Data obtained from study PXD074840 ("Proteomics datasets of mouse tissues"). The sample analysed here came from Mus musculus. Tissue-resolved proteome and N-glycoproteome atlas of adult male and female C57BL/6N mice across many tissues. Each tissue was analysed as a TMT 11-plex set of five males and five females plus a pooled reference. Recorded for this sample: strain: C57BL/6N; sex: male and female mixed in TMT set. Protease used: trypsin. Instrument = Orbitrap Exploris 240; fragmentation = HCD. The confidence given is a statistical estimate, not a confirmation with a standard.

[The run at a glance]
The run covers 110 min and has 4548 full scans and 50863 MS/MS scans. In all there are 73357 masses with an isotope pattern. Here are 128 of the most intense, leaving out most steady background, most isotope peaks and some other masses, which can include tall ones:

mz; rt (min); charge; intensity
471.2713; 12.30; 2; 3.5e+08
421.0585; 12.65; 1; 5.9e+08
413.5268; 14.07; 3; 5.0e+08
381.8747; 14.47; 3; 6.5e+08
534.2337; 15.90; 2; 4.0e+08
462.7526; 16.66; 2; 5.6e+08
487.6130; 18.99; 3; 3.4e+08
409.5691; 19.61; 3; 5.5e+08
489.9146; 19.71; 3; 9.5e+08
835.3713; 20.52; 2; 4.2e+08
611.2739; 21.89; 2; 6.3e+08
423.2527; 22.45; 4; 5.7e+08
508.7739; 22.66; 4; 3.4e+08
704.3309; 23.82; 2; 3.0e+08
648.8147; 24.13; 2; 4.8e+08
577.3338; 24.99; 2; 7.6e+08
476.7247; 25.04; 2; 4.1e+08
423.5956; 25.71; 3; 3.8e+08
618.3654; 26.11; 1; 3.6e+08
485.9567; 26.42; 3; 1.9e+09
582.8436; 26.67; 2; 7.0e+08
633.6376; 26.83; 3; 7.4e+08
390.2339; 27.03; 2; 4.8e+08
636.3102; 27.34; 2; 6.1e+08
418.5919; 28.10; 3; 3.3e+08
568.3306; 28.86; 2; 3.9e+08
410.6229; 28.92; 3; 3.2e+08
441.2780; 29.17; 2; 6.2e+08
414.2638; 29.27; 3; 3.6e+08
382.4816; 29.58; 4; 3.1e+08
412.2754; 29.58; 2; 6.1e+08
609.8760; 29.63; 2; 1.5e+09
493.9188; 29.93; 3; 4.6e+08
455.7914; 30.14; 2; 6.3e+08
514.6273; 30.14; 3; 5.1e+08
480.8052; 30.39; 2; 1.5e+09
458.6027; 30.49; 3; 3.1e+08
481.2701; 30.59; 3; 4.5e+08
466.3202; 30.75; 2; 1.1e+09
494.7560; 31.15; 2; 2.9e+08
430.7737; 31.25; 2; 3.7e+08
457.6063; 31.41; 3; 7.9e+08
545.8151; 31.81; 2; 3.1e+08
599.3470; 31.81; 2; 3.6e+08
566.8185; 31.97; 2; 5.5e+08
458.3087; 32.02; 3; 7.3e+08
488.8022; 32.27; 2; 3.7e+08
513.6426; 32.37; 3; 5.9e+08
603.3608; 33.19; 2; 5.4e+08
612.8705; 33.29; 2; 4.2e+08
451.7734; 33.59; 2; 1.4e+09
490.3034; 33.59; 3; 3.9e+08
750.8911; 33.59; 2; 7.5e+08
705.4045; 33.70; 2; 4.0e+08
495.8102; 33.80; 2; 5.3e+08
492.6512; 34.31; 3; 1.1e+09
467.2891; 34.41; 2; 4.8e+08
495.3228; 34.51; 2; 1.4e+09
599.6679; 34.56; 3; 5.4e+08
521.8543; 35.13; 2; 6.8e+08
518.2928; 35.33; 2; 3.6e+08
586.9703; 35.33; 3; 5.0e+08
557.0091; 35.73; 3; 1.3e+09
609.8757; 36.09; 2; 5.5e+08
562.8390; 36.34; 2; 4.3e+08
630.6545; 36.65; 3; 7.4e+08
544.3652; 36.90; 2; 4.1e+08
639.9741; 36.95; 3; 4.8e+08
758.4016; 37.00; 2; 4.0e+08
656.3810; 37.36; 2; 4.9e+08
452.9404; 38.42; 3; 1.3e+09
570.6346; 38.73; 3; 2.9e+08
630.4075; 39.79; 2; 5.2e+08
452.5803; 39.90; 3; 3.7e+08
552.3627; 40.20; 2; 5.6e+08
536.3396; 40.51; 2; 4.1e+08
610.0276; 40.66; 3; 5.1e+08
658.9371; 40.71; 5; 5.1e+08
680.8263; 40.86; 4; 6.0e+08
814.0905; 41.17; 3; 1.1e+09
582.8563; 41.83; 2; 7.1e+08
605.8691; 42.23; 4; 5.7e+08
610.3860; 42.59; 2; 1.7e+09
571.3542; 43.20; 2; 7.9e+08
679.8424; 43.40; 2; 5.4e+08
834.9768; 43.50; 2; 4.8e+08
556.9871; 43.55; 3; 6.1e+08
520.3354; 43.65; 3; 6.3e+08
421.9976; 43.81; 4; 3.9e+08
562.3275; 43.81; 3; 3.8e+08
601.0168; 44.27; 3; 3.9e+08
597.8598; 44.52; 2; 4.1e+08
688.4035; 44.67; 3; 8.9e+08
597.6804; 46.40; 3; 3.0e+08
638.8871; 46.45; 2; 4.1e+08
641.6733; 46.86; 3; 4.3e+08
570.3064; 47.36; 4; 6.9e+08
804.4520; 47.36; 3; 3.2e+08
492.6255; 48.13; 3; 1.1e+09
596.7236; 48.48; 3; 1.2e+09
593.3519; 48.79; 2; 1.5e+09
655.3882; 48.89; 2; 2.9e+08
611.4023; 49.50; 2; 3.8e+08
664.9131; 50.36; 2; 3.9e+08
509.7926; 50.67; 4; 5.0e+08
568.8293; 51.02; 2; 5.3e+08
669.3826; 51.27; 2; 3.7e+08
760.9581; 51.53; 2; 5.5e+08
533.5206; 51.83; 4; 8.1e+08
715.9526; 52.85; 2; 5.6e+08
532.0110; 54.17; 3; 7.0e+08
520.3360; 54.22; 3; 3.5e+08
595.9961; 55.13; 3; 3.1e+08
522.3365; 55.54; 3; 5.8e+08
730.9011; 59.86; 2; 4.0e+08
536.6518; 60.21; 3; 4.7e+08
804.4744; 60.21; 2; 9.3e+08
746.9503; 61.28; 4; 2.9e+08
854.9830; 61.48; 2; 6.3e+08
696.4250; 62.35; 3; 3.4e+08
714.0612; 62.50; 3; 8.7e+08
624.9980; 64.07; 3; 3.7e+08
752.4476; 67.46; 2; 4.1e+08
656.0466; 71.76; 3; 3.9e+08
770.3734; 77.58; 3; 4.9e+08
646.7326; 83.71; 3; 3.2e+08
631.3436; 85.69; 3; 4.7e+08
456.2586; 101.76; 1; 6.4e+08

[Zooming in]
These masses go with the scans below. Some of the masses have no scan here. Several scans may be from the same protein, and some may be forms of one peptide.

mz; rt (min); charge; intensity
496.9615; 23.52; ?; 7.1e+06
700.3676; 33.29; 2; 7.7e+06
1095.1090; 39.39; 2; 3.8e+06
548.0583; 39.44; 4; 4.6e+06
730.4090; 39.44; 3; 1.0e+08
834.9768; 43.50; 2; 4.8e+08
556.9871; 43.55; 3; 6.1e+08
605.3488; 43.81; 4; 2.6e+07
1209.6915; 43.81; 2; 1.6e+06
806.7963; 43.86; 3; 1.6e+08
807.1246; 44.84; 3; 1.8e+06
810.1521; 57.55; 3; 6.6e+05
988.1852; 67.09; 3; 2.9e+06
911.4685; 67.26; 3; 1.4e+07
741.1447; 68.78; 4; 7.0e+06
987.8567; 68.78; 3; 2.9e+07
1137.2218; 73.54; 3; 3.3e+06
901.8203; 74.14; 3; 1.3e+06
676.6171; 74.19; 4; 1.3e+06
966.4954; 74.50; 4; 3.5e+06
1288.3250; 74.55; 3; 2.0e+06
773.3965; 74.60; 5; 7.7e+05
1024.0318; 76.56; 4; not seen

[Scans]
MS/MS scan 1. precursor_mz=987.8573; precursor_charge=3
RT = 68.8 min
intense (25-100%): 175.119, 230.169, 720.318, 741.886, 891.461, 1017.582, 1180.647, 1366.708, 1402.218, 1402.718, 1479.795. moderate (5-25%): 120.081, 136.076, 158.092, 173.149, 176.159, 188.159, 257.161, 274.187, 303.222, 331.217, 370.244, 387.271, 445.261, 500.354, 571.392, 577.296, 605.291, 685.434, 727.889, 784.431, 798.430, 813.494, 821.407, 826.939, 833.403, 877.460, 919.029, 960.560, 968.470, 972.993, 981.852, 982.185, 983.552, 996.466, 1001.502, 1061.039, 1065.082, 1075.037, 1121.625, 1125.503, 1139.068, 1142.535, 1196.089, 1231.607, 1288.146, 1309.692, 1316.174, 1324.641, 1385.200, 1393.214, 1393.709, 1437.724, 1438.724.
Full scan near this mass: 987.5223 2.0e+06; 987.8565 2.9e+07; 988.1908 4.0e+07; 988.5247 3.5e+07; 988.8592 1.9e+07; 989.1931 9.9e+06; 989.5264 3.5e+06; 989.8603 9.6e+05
Identified fragments: 175.119 = y1, 274.187 = y2, 387.271 = y3, 500.354 = y4, 571.392 = y5, 685.434 = y6, 813.494 = y7, 960.560 = y8, 1017.582 = y9, 1180.647 = y10, 1309.692 = y11, 1366.708 = y12, 1479.795 = y13, 919.029 = y14(2+), 983.552 = y15(2+), 1065.082 = y16(2+), 1121.625 = y17(2+), 1316.174 = y20(2+), 331.217 = b1, 445.261 = b2, 605.291 = b3, 720.318 = b4, 833.403 = b5, 996.466 = b6, 1125.503 = b7, 741.886 = b8(2+), 798.430 = b9(2+), 826.939 = b10(2+), 891.461 = b11(2+), 972.993 = b12(2+), 1001.502 = b13(2+), 1075.037 = b14(2+), 1139.068 = b15(2+), 1196.089 = b16(2+), 1231.607 = b17(2+), 1288.146 = b18(2+), 158.092 = y1-NH3, 257.161 = y2-NH3, 370.244 = y3-NH3, 303.222 = a1, 577.296 = a3, 968.470 = a6, 981.852 = precursor-H2O(3+), 982.185 = precursor-NH3(3+), 120.081 = immonium F, 136.076 = immonium Y, 230.169 = tag ion
Call: [TMT6plex]-TNC[Carbamidomethyl]DLYEK[TMT6plex]LGEYGFQNAILVR - 99%
From: Albumin (Alb, P07724)

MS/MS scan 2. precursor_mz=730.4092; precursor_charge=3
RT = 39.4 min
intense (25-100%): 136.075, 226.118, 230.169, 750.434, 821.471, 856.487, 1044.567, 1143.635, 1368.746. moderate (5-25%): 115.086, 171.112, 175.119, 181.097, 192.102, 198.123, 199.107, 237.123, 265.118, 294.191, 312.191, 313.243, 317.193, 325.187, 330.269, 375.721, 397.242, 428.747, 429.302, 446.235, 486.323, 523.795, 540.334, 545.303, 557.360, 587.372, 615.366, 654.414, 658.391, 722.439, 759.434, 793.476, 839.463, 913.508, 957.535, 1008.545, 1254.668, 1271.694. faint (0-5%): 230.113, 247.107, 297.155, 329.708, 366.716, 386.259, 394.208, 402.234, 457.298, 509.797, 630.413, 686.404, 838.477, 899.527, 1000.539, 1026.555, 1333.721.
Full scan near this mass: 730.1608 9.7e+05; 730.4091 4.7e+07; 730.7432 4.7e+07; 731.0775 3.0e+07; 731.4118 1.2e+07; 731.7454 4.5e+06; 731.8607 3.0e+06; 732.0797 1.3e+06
Identified fragments: 175.119 = y1, 317.193 = y3, 446.235 = y4, 545.303 = y5, 658.391 = y6, 759.434 = y7, 856.487 = y8, 428.747 = y8(2+), 957.535 = y9, 1044.567 = y10, 1143.635 = y11, 1271.694 = y12, 1368.746 = y13, 265.118 = b2, 750.434 = b4, 375.721 = b4(2+), 821.471 = b5, 523.795 = b7(2+), 1333.721 = b10, 838.477 = y8-H2O, 839.463 = y8-NH3, 1026.555 = y10-H2O, 1254.668 = y12-NH3, 247.107 = b2-H2O, 366.716 = b4-H2O(2+), 402.234 = b5-H2O(2+), 237.123 = a2, 722.439 = a4, 793.476 = a5, 171.112 = internal TP-CO, 181.097 = internal TP-H2O, 198.123 = internal PQ-CO, 199.107 = internal TP, 226.118 = internal PQ, 230.113 = internal TQ, 297.155 = internal APQ, 312.191 = internal PTL, 325.187 = internal PQV, 429.302 = internal K[TMT6plex]A, 486.323 = internal QK[TMT6plex], 557.360 = internal QK[TMT6plex]A, 587.372 = internal TQK[TMT6plex], 654.414 = internal QK[TMT6plex]AP, 136.075 = immonium Y, 230.169 = tag ion
Call: YTQK[TMT6plex]APQVSTPTLVEAAR - 99%
From: Albumin (Alb, P07724)

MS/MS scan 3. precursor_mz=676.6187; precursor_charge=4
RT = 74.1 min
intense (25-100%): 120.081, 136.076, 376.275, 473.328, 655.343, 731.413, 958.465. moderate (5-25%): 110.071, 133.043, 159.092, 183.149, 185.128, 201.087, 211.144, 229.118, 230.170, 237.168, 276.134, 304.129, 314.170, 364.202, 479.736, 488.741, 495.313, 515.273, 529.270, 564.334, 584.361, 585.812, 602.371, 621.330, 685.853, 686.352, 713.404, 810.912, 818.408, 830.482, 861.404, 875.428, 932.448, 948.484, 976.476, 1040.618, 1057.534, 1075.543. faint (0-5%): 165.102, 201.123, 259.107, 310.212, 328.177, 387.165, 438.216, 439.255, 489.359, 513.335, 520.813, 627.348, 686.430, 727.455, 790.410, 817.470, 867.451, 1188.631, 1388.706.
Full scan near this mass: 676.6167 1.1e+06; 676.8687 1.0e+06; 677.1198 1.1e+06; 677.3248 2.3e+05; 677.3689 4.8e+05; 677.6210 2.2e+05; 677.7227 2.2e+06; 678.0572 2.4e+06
Identified fragments: 376.275 = y1, 473.328 = y2, 237.168 = y2(2+), 602.371 = y3, 731.413 = y4, 830.482 = y5, 1040.618 = y7, 520.813 = y7(2+), 495.313 = b3, 655.343 = b4, 818.408 = b5, 875.428 = b6, 976.476 = b7, 1075.543 = b8, 1188.631 = b9, 1388.706 = b11, 584.361 = y3-H2O, 713.404 = y4-H2O, 958.465 = b7-H2O, 1057.534 = b8-H2O, 627.348 = a4, 790.410 = a5, 948.484 = a7, 183.149 = internal PL-CO, 185.128 = internal LA, 201.087 = internal AE, 201.123 = internal TV, 211.144 = internal PL, 229.118 = internal VE, 276.134 = internal FQ, 310.212 = internal PLV, 314.170 = internal LAE, 439.255 = internal PLVE, 120.081 = immonium F, 133.043 = immonium C(cam), 136.076 = immonium Y, 230.170 = tag ion
Call: [TMT6plex]-PPAC[Carbamidomethyl]YGTVLAEFQPLVEEPK[TMT6plex] - 99%
From: Albumin (Alb, P07724)

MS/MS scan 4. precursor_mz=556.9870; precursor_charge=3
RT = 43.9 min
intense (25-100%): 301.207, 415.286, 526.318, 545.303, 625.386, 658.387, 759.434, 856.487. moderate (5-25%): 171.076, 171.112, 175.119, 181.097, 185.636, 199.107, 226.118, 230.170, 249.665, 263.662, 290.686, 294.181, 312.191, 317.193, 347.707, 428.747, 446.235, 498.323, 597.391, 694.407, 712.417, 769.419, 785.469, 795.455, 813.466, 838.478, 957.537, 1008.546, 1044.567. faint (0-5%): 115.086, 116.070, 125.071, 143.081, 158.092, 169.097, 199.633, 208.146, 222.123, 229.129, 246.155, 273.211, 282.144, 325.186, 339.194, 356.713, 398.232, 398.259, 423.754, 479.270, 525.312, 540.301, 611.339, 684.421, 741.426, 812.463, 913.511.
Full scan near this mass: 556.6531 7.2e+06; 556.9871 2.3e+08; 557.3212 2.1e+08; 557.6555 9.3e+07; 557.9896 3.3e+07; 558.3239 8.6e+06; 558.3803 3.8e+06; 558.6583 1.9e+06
Relative to scan 2, this peptide measures about 520.27 Da lighter. Recurring here: scan 2's y4, y5, y6, y7, y8, y8(2+), y9 and y10. Moved by the same mass: scan 2's b5 to 301.207 (b1 here), b10 to 813.466 (b6 here).
Identified fragments: 175.119 = y1, 246.155 = y2, 317.193 = y3, 446.235 = y4, 545.303 = y5, 658.387 = y6, 759.434 = y7, 856.487 = y8, 428.747 = y8(2+), 957.537 = y9, 479.270 = y9(2+), 1044.567 = y10, 301.207 = b1, 398.259 = b2, 526.318 = b3, 625.386 = b4, 712.417 = b5, 813.466 = b6, 158.092 = y1-NH3, 229.129 = y2-NH3, 741.426 = y7-H2O, 838.478 = y8-H2O, 694.407 = b5-H2O, 795.455 = b6-H2O, 273.211 = a1, 498.323 = a3, 597.391 = a4, 684.421 = a5, 785.469 = a6, 115.086 = internal AA-CO, 143.081 = internal AA, 171.112 = internal TP-CO, 181.097 = internal TP-H2O, 199.107 = internal TP, 226.118 = internal PQ, 294.181 = internal PTL-H2O, 312.191 = internal PTL, 325.186 = internal PQV, 540.301 = internal PTLVE, 611.339 = internal PTLVEA, 230.170 = tag ion
Call: [TMT6plex]-APQVSTPTLVEAAR - 99%
From: Albumin (Alb, P07724)

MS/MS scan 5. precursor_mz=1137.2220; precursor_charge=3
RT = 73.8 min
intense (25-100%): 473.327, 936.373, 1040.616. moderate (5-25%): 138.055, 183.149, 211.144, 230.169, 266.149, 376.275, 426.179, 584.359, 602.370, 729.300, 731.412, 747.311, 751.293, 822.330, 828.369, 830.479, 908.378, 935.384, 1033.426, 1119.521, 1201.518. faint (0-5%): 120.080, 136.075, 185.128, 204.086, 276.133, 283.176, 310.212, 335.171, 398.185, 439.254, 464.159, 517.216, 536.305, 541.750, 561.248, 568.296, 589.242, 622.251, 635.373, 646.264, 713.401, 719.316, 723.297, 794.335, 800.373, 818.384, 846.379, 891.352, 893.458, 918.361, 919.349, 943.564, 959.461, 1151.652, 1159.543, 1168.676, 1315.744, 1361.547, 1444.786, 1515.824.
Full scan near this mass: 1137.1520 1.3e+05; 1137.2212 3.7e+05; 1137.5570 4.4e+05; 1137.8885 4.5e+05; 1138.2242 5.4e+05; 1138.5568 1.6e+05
Identified fragments: none made
Call: unassigned

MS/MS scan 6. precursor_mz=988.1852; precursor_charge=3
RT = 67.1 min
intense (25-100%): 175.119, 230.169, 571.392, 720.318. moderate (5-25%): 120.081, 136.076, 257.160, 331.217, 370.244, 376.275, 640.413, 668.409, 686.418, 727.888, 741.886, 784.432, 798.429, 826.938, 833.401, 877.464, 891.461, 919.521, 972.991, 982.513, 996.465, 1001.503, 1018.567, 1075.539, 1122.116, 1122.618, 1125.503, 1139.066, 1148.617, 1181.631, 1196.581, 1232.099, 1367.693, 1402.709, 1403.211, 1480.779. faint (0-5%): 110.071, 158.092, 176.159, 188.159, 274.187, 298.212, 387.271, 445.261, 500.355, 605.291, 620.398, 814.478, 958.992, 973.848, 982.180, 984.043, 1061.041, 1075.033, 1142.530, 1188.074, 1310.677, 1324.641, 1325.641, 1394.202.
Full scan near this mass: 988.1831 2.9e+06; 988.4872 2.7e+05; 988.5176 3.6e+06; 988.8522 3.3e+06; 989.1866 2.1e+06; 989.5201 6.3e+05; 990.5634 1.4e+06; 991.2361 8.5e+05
Against scan 1, this peptide measures about 0.98 Da heavier. Shared peaks include that scan's b13(2+), b14(2+), b15(2+), y1, y2, y3, y4 and y5. Shifted by that mass, divided by the ion's charge: that scan's b16(2+) to 1196.581, b17(2+) to 1232.099, y6 to 686.418, y7 to 814.478, y9 to 1018.567.
Identified fragments: 175.119 = y1, 274.187 = y2, 387.271 = y3, 500.355 = y4, 571.392 = y5, 686.418 = y6, 814.478 = y7, 1018.567 = y9, 1181.631 = y10, 1310.677 = y11, 1367.693 = y12, 1480.779 = y13, 919.521 = y14(2+), 984.043 = y15(2+), 1122.116 = y17(2+), 331.217 = b1, 445.261 = b2, 605.291 = b3, 720.318 = b4, 833.401 = b5, 996.465 = b6, 1125.503 = b7, 741.886 = b8(2+), 798.429 = b9(2+), 826.938 = b10(2+), 891.461 = b11(2+), 972.991 = b12(2+), 1001.503 = b13(2+), 1075.033 = b14(2+), 1139.066 = b15(2+), 1196.581 = b16(2+), 1232.099 = b17(2+), 158.092 = y1-NH3, 257.160 = y2-NH3, 370.244 = y3-NH3, 1188.074 = b16-NH3(2+), 982.180 = precursor-H2O(3+), 982.513 = precursor-NH3(3+), 298.212 = internal AIL, 120.081 = immonium F, 136.076 = immonium Y, 230.169 = tag ion, 1075.539 = b14(2+)+i, 1122.618 = y17(2+)+i
Call: [TMT6plex]-TNC[Carbamidomethyl]DLYEK[TMT6plex]LGEYGFQN[Deamidated]AILVR - 99%
From: Albumin (Alb, P07724)

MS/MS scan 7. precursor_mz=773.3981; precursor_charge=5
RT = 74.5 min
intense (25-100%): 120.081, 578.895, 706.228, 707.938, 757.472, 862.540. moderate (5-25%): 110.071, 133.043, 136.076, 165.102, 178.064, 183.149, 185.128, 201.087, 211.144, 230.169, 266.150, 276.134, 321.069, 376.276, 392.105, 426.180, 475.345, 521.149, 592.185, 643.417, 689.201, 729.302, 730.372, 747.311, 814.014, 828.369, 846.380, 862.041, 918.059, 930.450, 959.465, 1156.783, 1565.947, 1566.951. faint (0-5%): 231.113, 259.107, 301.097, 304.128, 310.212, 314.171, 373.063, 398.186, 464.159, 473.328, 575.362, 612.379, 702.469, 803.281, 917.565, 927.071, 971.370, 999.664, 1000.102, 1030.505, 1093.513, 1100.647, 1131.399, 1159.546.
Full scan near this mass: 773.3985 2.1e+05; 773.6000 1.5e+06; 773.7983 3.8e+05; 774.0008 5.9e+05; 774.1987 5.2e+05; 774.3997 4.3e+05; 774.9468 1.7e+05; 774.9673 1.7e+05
Identified fragments: 376.276 = y1, 475.345 = y2, 702.469 = y4, 1156.783 = y6, 578.895 = y6(2+), 643.417 = y7(2+), 707.938 = y8(2+), 757.472 = y9(2+), 814.014 = y10(2+), 862.540 = y11(2+), 575.362 = y11(3+), 1000.102 = y13(2+), 321.069 = b2, 392.105 = b3, 521.149 = b4, 592.185 = b5, 706.228 = b6, 803.281 = b7, 971.370 = b9, 1131.399 = b10, 917.565 = y12-H2O(2+), 918.059 = y12-NH3(2+), 689.201 = b6-NH3, 133.043 = a1, 183.149 = internal PL-CO, 185.128 = internal LA, 201.087 = internal AE, 211.144 = internal PL, 266.150 = internal PPA, 276.134 = internal FQ, 310.212 = internal PLV, 314.171 = internal LAE, 426.180 = internal PPAC[Carbamidomethyl], 120.081 = immonium F, 136.076 = immonium Y, 230.169 = tag ion
Call: C[Carbamidomethyl]C[Carbamidomethyl]AEANPPAC[Carbamidomethyl]YGTVLAEFQPLVEEPK[TMT6plex]NLVK[TMT6plex] - 99%
From: Albumin (Alb, P07724)

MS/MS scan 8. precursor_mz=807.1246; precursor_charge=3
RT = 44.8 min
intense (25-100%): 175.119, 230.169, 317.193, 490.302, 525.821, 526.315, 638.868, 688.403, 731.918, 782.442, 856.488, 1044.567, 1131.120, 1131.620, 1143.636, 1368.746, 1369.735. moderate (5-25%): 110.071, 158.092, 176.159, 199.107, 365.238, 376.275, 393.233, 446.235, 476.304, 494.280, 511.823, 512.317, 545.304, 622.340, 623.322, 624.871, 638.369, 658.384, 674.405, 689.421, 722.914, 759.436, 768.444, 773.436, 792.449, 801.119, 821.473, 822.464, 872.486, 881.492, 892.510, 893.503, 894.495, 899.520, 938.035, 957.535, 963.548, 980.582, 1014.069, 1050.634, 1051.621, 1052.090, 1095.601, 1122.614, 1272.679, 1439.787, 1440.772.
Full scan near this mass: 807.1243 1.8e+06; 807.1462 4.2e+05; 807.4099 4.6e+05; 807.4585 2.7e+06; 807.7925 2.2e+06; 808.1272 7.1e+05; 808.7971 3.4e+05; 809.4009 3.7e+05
Compared with scan 2, this peptide measures about 230.15 Da heavier. The peaks in common include scan 2's y4, y5, y6, y7, y8, y9, y10 and y11. Shifted by that mass, divided by the ion's charge: that scan's b7(2+) to 638.868.
Identified fragments: 175.119 = y1, 317.193 = y3, 446.235 = y4, 545.304 = y5, 658.384 = y6, 759.436 = y7, 856.488 = y8, 957.535 = y9, 1044.567 = y10, 1143.636 = y11, 1272.679 = y12, 1369.735 = y13, 1440.772 = y14, 899.520 = y15(2+), 963.548 = y16(2+), 1014.069 = y17(2+), 393.233 = b1, 494.280 = b2, 622.340 = b3, 490.302 = b4(2+), 1050.634 = b5, 525.821 = b5(2+), 638.868 = b7(2+), 688.403 = b8(2+), 731.918 = b9(2+), 782.442 = b10(2+), 881.492 = b12(2+), 938.035 = b13(2+), 1052.090 = b15(2+), 158.092 = y1-NH3, 722.914 = b9-H2O(2+), 773.436 = b10-H2O(2+), 872.486 = b12-H2O(2+), 365.238 = a1, 801.119 = precursor-H2O(3+), 199.107 = internal TP, 230.169 = tag ion
Call: [TMT6plex]-YTQK[TMT6plex]APQ[Deamidated]VSTPTLVEAAR - 99%
From: Albumin (Alb, P07724)

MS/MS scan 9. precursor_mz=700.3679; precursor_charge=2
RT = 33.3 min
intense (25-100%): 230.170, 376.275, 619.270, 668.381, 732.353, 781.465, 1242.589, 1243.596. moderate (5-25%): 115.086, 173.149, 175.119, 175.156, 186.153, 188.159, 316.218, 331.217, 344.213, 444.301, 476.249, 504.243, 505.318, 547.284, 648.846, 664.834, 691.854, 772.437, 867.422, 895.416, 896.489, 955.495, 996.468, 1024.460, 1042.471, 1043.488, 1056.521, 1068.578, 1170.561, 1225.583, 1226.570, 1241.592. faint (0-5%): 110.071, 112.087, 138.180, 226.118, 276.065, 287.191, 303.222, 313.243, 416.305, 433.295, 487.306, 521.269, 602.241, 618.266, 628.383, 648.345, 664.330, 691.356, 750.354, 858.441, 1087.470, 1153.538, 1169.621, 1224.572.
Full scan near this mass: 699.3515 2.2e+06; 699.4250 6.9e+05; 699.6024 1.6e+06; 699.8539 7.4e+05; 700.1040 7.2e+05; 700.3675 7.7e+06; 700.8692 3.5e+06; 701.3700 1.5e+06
Identified fragments: 376.275 = y1, 505.318 = y2, 668.381 = y3, 781.465 = y4, 896.489 = y5, 1056.521 = y6, 344.213 = b1, 504.243 = b2, 619.270 = b3, 732.353 = b4, 895.416 = b5, 1024.460 = b6, 487.306 = y2-H2O, 602.241 = b3-NH3, 316.218 = a1, 476.249 = a2, 867.422 = a5, 996.468 = a6, 691.356 = precursor-H2O(2+), 691.854 = precursor-NH3(2+), 276.065 = internal C[Carbamidomethyl]D, 230.170 = tag ion
Call: [TMT6plex]-NC[Carbamidomethyl]DLYEK[TMT6plex] - 99%
From: Albumin (Alb, P07724)

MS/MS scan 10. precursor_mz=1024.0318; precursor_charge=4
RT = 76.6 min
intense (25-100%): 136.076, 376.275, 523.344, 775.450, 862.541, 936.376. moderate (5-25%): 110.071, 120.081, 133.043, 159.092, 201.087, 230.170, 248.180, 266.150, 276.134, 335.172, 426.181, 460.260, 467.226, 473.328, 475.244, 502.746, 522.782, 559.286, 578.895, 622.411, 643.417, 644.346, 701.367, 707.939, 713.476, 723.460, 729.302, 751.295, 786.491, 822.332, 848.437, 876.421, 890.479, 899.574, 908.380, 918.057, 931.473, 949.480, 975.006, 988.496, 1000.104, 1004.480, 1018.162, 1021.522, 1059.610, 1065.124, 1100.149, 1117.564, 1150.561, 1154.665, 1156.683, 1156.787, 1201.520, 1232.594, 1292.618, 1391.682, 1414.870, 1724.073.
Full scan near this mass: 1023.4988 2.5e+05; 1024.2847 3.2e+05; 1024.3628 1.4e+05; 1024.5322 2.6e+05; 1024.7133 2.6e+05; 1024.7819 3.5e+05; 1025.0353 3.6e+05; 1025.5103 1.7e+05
Identified fragments: none made
Call: no reliable match

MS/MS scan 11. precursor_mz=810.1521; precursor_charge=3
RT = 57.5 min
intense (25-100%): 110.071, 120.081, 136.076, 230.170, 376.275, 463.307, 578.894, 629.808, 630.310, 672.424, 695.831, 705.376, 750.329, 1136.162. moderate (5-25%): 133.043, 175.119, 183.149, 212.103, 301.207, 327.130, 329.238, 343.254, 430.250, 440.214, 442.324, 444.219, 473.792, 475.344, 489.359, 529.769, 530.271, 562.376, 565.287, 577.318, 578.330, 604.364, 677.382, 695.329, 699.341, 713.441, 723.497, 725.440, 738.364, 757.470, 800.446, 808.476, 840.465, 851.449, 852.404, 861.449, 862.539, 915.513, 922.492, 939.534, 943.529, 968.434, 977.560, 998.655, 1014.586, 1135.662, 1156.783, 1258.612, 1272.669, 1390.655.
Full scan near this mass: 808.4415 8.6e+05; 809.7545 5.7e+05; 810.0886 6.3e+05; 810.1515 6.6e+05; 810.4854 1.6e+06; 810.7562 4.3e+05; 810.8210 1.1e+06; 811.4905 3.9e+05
Against scan 7, this peptide measures about 1434.52 Da lighter. Shared peaks include that scan's y1, y2, y6, y6(2+), y9(2+) and y11(2+).
Identified fragments: 376.275 = y1, 475.344 = y2, 1156.783 = y6, 578.894 = y6(2+), 757.470 = y9(2+), 862.539 = y11(2+), 301.207 = b1, 430.250 = b2, 577.318 = b3, 705.376 = b4, 915.513 = b6, 1014.586 = b7, 1272.669 = b9, 977.560 = b13(2+), 677.382 = a4, 120.081 = immonium F, 230.170 = tag ion
Call: [TMT6plex]-AEFQPLVEEPK[TMT6plex]NLVK[TMT6plex] - 99%
From: Albumin (Alb, P07724)

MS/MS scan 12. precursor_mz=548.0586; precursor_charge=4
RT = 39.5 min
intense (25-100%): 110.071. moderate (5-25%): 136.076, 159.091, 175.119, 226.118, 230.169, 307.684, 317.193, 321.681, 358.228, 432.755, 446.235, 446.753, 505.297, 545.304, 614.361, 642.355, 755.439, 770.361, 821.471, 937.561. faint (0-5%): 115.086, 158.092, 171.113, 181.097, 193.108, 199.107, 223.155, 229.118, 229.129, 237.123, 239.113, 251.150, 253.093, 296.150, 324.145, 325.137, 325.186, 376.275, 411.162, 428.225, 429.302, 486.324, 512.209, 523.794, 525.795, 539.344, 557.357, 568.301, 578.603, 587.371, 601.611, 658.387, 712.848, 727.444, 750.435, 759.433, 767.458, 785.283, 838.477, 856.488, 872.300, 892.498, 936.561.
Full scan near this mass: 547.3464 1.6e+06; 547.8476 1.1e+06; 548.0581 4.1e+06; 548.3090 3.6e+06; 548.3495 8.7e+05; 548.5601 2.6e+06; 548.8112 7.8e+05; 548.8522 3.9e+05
Same neutral mass as scan 2, at another charge and at about the same time. The peaks in common include that scan's b7(2+), y1, y3, y4, y5, y6, y7 and y8.
Identified fragments: 175.119 = y1, 317.193 = y3, 446.235 = y4, 545.304 = y5, 658.387 = y6, 759.433 = y7, 856.488 = y8, 750.435 = b4, 821.471 = b5, 523.794 = b7(2+), 158.092 = y1-NH3, 229.129 = y2-NH3, 428.225 = y4-H2O, 838.477 = y8-H2O, 237.123 = a2, 325.186 = internal PQV, 557.357 = internal QK[TMT6plex]A, 587.371 = internal TQK[TMT6plex], 136.076 = immonium Y, 230.169 = tag ion
Call: YTQK[TMT6plex]APQVSTPTLVEAAR - 99%
From: Albumin (Alb, P07724)

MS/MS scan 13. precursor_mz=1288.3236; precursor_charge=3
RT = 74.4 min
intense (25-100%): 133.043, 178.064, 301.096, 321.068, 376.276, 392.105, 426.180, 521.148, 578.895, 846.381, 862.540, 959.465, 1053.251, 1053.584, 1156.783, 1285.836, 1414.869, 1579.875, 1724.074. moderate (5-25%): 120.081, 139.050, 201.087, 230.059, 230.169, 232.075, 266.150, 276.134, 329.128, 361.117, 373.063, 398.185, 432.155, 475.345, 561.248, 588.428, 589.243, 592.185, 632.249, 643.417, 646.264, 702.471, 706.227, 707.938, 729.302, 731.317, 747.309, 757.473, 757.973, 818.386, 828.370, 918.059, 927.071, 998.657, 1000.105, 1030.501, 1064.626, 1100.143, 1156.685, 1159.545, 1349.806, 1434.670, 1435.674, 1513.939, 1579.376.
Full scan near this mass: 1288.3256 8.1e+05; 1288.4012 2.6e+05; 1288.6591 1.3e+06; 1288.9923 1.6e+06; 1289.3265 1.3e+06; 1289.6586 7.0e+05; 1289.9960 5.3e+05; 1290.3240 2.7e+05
The same neutral mass as scan 7, at another charge and at about the same time. Recurring here: scan 7's y4, y6, y6(2+), y7(2+), y8(2+), y9(2+), y11(2+) and y13(2+).
Identified fragments: 376.276 = y1, 475.345 = y2, 588.428 = y3, 702.471 = y4, 1156.783 = y6, 578.895 = y6(2+), 1285.836 = y7, 643.417 = y7(2+), 1414.869 = y8, 707.938 = y8(2+), 1513.939 = y9, 757.473 = y9(2+), 1724.074 = y11, 862.540 = y11(2+), 1000.105 = y13(2+), 1064.626 = y14(2+), 1100.143 = y15(2+), 1156.685 = y16(2+), 1579.376 = y24(2+), 321.068 = b2, 392.105 = b3, 521.148 = b4, 592.185 = b5, 706.227 = b6, 918.059 = y12-NH3(2+), 133.043 = a1, 201.087 = internal AE, 232.075 = internal C[Carbamidomethyl]A, 266.150 = internal PPA, 276.134 = internal FQ, 329.128 = internal PAC[Carbamidomethyl], 361.117 = internal C[Carbamidomethyl]AE, 426.180 = internal PPAC[Carbamidomethyl], 432.155 = internal C[Carbamidomethyl]AEA, 589.243 = internal PPAC[Carbamidomethyl]Y, 646.264 = internal PPAC[Carbamidomethyl]YG, 120.081 = immonium F, 230.169 = tag ion, 757.973 = y9(2+)+i, 1579.875 = y24(2+)+i
Call: C[Carbamidomethyl]C[Carbamidomethyl]AEANPPAC[Carbamidomethyl]YGTVLAEFQPLVEEPK[TMT6plex]NLVK[TMT6plex] - 99%
From: Albumin (Alb, P07724)

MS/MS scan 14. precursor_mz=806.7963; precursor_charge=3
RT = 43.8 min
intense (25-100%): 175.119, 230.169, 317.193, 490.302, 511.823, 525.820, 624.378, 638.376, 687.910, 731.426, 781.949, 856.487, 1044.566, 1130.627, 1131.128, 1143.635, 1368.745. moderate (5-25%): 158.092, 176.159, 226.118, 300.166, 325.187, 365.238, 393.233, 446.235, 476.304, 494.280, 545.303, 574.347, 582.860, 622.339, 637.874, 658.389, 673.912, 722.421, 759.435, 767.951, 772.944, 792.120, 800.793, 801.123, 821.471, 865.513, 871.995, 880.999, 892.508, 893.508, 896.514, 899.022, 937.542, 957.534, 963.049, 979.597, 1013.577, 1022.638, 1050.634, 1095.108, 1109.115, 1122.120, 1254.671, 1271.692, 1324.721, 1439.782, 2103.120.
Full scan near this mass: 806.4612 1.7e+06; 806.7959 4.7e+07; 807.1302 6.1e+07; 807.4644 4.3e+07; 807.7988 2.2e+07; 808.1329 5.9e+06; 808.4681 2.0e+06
Compared with scan 2, this peptide measures about 229.16 Da heavier. Recurring here: that scan's y6, y7, y8, y9, y10, y11, y12 and y13. Moved by the same mass, divided by the ion's charge: that scan's b2 to 494.280, b4 to 979.597, b4(2+) to 490.302, b5 to 1050.634, b7(2+) to 638.376.
Identified fragments: 175.119 = y1, 317.193 = y3, 446.235 = y4, 545.303 = y5, 658.389 = y6, 759.435 = y7, 856.487 = y8, 957.534 = y9, 1044.566 = y10, 1143.635 = y11, 1271.692 = y12, 1368.745 = y13, 1439.782 = y14, 899.022 = y15(2+), 963.049 = y16(2+), 1013.577 = y17(2+), 393.233 = b1, 494.280 = b2, 622.339 = b3, 979.597 = b4, 490.302 = b4(2+), 1050.634 = b5, 525.820 = b5(2+), 574.347 = b6(2+), 638.376 = b7(2+), 687.910 = b8(2+), 731.426 = b9(2+), 781.949 = b10(2+), 880.999 = b12(2+), 937.542 = b13(2+), 158.092 = y1-NH3, 300.166 = y3-NH3, 1254.671 = y12-NH3, 722.421 = b9-H2O(2+), 772.944 = b10-H2O(2+), 821.471 = b11-H2O(2+), 871.995 = b12-H2O(2+), 365.238 = a1, 1022.638 = a5, 800.793 = precursor-H2O(3+), 801.123 = precursor-NH3(3+), 226.118 = internal PQ, 325.187 = internal PQV, 230.169 = tag ion
Call: [TMT6plex]-YTQK[TMT6plex]APQVSTPTLVEAAR - 99%
From: Albumin (Alb, P07724)

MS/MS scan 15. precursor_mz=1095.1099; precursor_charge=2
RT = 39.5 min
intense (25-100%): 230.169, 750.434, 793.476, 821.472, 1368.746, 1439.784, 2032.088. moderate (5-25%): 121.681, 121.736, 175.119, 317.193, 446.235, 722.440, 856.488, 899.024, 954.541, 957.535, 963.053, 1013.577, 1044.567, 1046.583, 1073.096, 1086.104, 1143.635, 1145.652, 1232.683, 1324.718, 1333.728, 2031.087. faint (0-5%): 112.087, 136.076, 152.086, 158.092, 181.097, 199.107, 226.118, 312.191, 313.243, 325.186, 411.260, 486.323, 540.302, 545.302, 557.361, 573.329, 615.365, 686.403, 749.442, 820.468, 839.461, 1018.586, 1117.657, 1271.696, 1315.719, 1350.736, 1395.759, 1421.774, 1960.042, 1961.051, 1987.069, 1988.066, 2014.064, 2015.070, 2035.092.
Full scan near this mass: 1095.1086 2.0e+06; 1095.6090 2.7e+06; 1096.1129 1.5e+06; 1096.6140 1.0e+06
Same neutral mass as scan 12, in a different charge state and at about the same time. Shared peaks include that scan's b4, b5, y1, y3, y4, y5 and y8.
Identified fragments: 175.119 = y1, 317.193 = y3, 446.235 = y4, 545.302 = y5, 856.488 = y8, 957.535 = y9, 1044.567 = y10, 1143.635 = y11, 1271.696 = y12, 1368.746 = y13, 1439.784 = y14, 899.024 = y15(2+), 963.053 = y16(2+), 1013.577 = y17(2+), 750.434 = b4, 821.472 = b5, 1046.583 = b7, 1145.652 = b8, 1232.683 = b9, 1333.728 = b10, 158.092 = y1-NH3, 839.461 = y8-NH3, 1350.736 = y13-H2O, 1421.774 = y14-H2O, 954.541 = y16-NH3(2+), 1315.719 = b10-H2O, 722.440 = a4, 793.476 = a5, 1018.586 = a7, 1117.657 = a8, 1086.104 = precursor-H2O(2+), 181.097 = internal TP-H2O, 199.107 = internal TP, 226.118 = internal PQ, 312.191 = internal PTL, 325.186 = internal PQV, 411.260 = internal PTLV, 486.323 = internal QK[TMT6plex], 540.302 = internal PTLVE, 557.361 = internal QK[TMT6plex]A, 112.087 = immonium R-NH3, 136.076 = immonium Y, 230.169 = tag ion
Call: YTQK[TMT6plex]APQVSTPTLVEAAR - 99%
From: Albumin (Alb, P07724)

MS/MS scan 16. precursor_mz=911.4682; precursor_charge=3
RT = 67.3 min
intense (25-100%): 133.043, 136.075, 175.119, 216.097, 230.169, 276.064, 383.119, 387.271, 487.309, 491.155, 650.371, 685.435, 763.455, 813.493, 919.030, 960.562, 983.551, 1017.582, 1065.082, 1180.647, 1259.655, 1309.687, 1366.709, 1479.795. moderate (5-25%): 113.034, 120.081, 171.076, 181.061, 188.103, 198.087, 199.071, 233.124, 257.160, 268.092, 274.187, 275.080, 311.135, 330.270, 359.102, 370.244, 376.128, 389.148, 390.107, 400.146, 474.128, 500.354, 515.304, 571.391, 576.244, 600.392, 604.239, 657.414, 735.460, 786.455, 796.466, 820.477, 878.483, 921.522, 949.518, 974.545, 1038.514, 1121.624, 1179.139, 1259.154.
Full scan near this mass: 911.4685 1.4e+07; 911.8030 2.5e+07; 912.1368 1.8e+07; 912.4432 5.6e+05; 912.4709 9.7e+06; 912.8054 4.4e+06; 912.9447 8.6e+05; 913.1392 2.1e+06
Relative to scan 1, the neutral mass is about 229.17 Da lighter. Shared peaks include scan 1's y9, y10, y11, y13, y14(2+), y15(2+), y16(2+) and y17(2+). Moved by the same mass: scan 1's b2 to 216.097, b3 to 376.128, b4 to 491.155, b5 to 604.239.
Identified fragments: 175.119 = y1, 274.187 = y2, 387.271 = y3, 500.354 = y4, 571.391 = y5, 685.435 = y6, 813.493 = y7, 960.562 = y8, 1017.582 = y9, 1180.647 = y10, 1309.687 = y11, 1479.795 = y13, 919.030 = y14(2+), 983.551 = y15(2+), 1065.082 = y16(2+), 1121.624 = y17(2+), 1179.139 = y18(2+), 1259.154 = y19(2+), 216.097 = b2, 376.128 = b3, 491.155 = b4, 604.239 = b5, 257.160 = y2-NH3, 370.244 = y3-NH3, 796.466 = y7-NH3, 974.545 = y15-H2O(2+), 198.087 = b2-H2O, 199.071 = b2-NH3, 359.102 = b3-NH3, 474.128 = b4-NH3, 188.103 = a2, 576.244 = a5, 275.080 = internal NC[Carbamidomethyl], 276.064 = internal C[Carbamidomethyl]D, 389.148 = internal C[Carbamidomethyl]DL, 390.107 = internal NC[Carbamidomethyl]D, 487.309 = internal EK[TMT6plex], 600.392 = internal EK[TMT6plex]L, 650.371 = internal YEK[TMT6plex], 657.414 = internal EK[TMT6plex]LG, 763.455 = internal LYEK[TMT6plex], 120.081 = immonium F, 133.043 = immonium C(cam), 136.075 = immonium Y, 230.169 = tag ion, 1259.655 = y19(2+)+i
Call: TNC[Carbamidomethyl]DLYEK[TMT6plex]LGEYGFQNAILVR - 99%
From: Albumin (Alb, P07724)

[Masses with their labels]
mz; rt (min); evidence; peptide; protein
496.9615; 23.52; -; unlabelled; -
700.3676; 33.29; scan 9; [TMT6plex]-NC[Carbamidomethyl]DLYEK[TMT6plex]; Alb
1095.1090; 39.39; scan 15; YTQK[TMT6plex]APQVSTPTLVEAAR; Alb
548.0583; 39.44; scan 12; YTQK[TMT6plex]APQVSTPTLVEAAR; Alb
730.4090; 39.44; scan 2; YTQK[TMT6plex]APQVSTPTLVEAAR; Alb
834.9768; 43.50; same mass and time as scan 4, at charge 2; [TMT6plex]-APQVSTPTLVEAAR; Alb
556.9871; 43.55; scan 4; [TMT6plex]-APQVSTPTLVEAAR; Alb
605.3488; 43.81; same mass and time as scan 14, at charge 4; [TMT6plex]-YTQK[TMT6plex]APQVSTPTLVEAAR; Alb
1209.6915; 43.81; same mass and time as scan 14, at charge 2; [TMT6plex]-YTQK[TMT6plex]APQVSTPTLVEAAR; Alb
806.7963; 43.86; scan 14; [TMT6plex]-YTQK[TMT6plex]APQVSTPTLVEAAR; Alb
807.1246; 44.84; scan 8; [TMT6plex]-YTQK[TMT6plex]APQ[Deamidated]VSTPTLVEAAR; Alb
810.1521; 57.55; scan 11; [TMT6plex]-AEFQPLVEEPK[TMT6plex]NLVK[TMT6plex]; Alb
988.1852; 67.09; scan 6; [TMT6plex]-TNC[Carbamidomethyl]DLYEK[TMT6plex]LGEYGFQN[Deamidated]AILVR; Alb
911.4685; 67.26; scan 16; TNC[Carbamidomethyl]DLYEK[TMT6plex]LGEYGFQNAILVR; Alb
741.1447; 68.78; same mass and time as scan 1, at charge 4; [TMT6plex]-TNC[Carbamidomethyl]DLYEK[TMT6plex]LGEYGFQNAILVR; Alb
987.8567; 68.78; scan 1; [TMT6plex]-TNC[Carbamidomethyl]DLYEK[TMT6plex]LGEYGFQNAILVR; Alb
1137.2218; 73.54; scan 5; unlabelled; -
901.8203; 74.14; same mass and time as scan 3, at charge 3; [TMT6plex]-PPAC[Carbamidomethyl]YGTVLAEFQPLVEEPK[TMT6plex]; Alb
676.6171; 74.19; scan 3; [TMT6plex]-PPAC[Carbamidomethyl]YGTVLAEFQPLVEEPK[TMT6plex]; Alb
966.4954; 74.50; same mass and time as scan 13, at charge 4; C[Carbamidomethyl]C[Carbamidomethyl]AEANPPAC[Carbamidomethyl]YGTVLAEFQPLVEEPK[TMT6plex]NLVK[TMT6plex]; Alb
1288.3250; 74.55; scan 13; C[Carbamidomethyl]C[Carbamidomethyl]AEANPPAC[Carbamidomethyl]YGTVLAEFQPLVEEPK[TMT6plex]NLVK[TMT6plex]; Alb
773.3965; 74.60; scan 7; C[Carbamidomethyl]C[Carbamidomethyl]AEANPPAC[Carbamidomethyl]YGTVLAEFQPLVEEPK[TMT6plex]NLVK[TMT6plex]; Alb
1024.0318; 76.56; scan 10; unlabelled; -

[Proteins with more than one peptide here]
- Scans 1, 2, 3, 4, 6, 7, 8, 9, 11, 12, 13, 14, 15 and 16: 7 peptides of Albumin (Alb, P07724). These scans cover residues 384-452 of its 608 residues.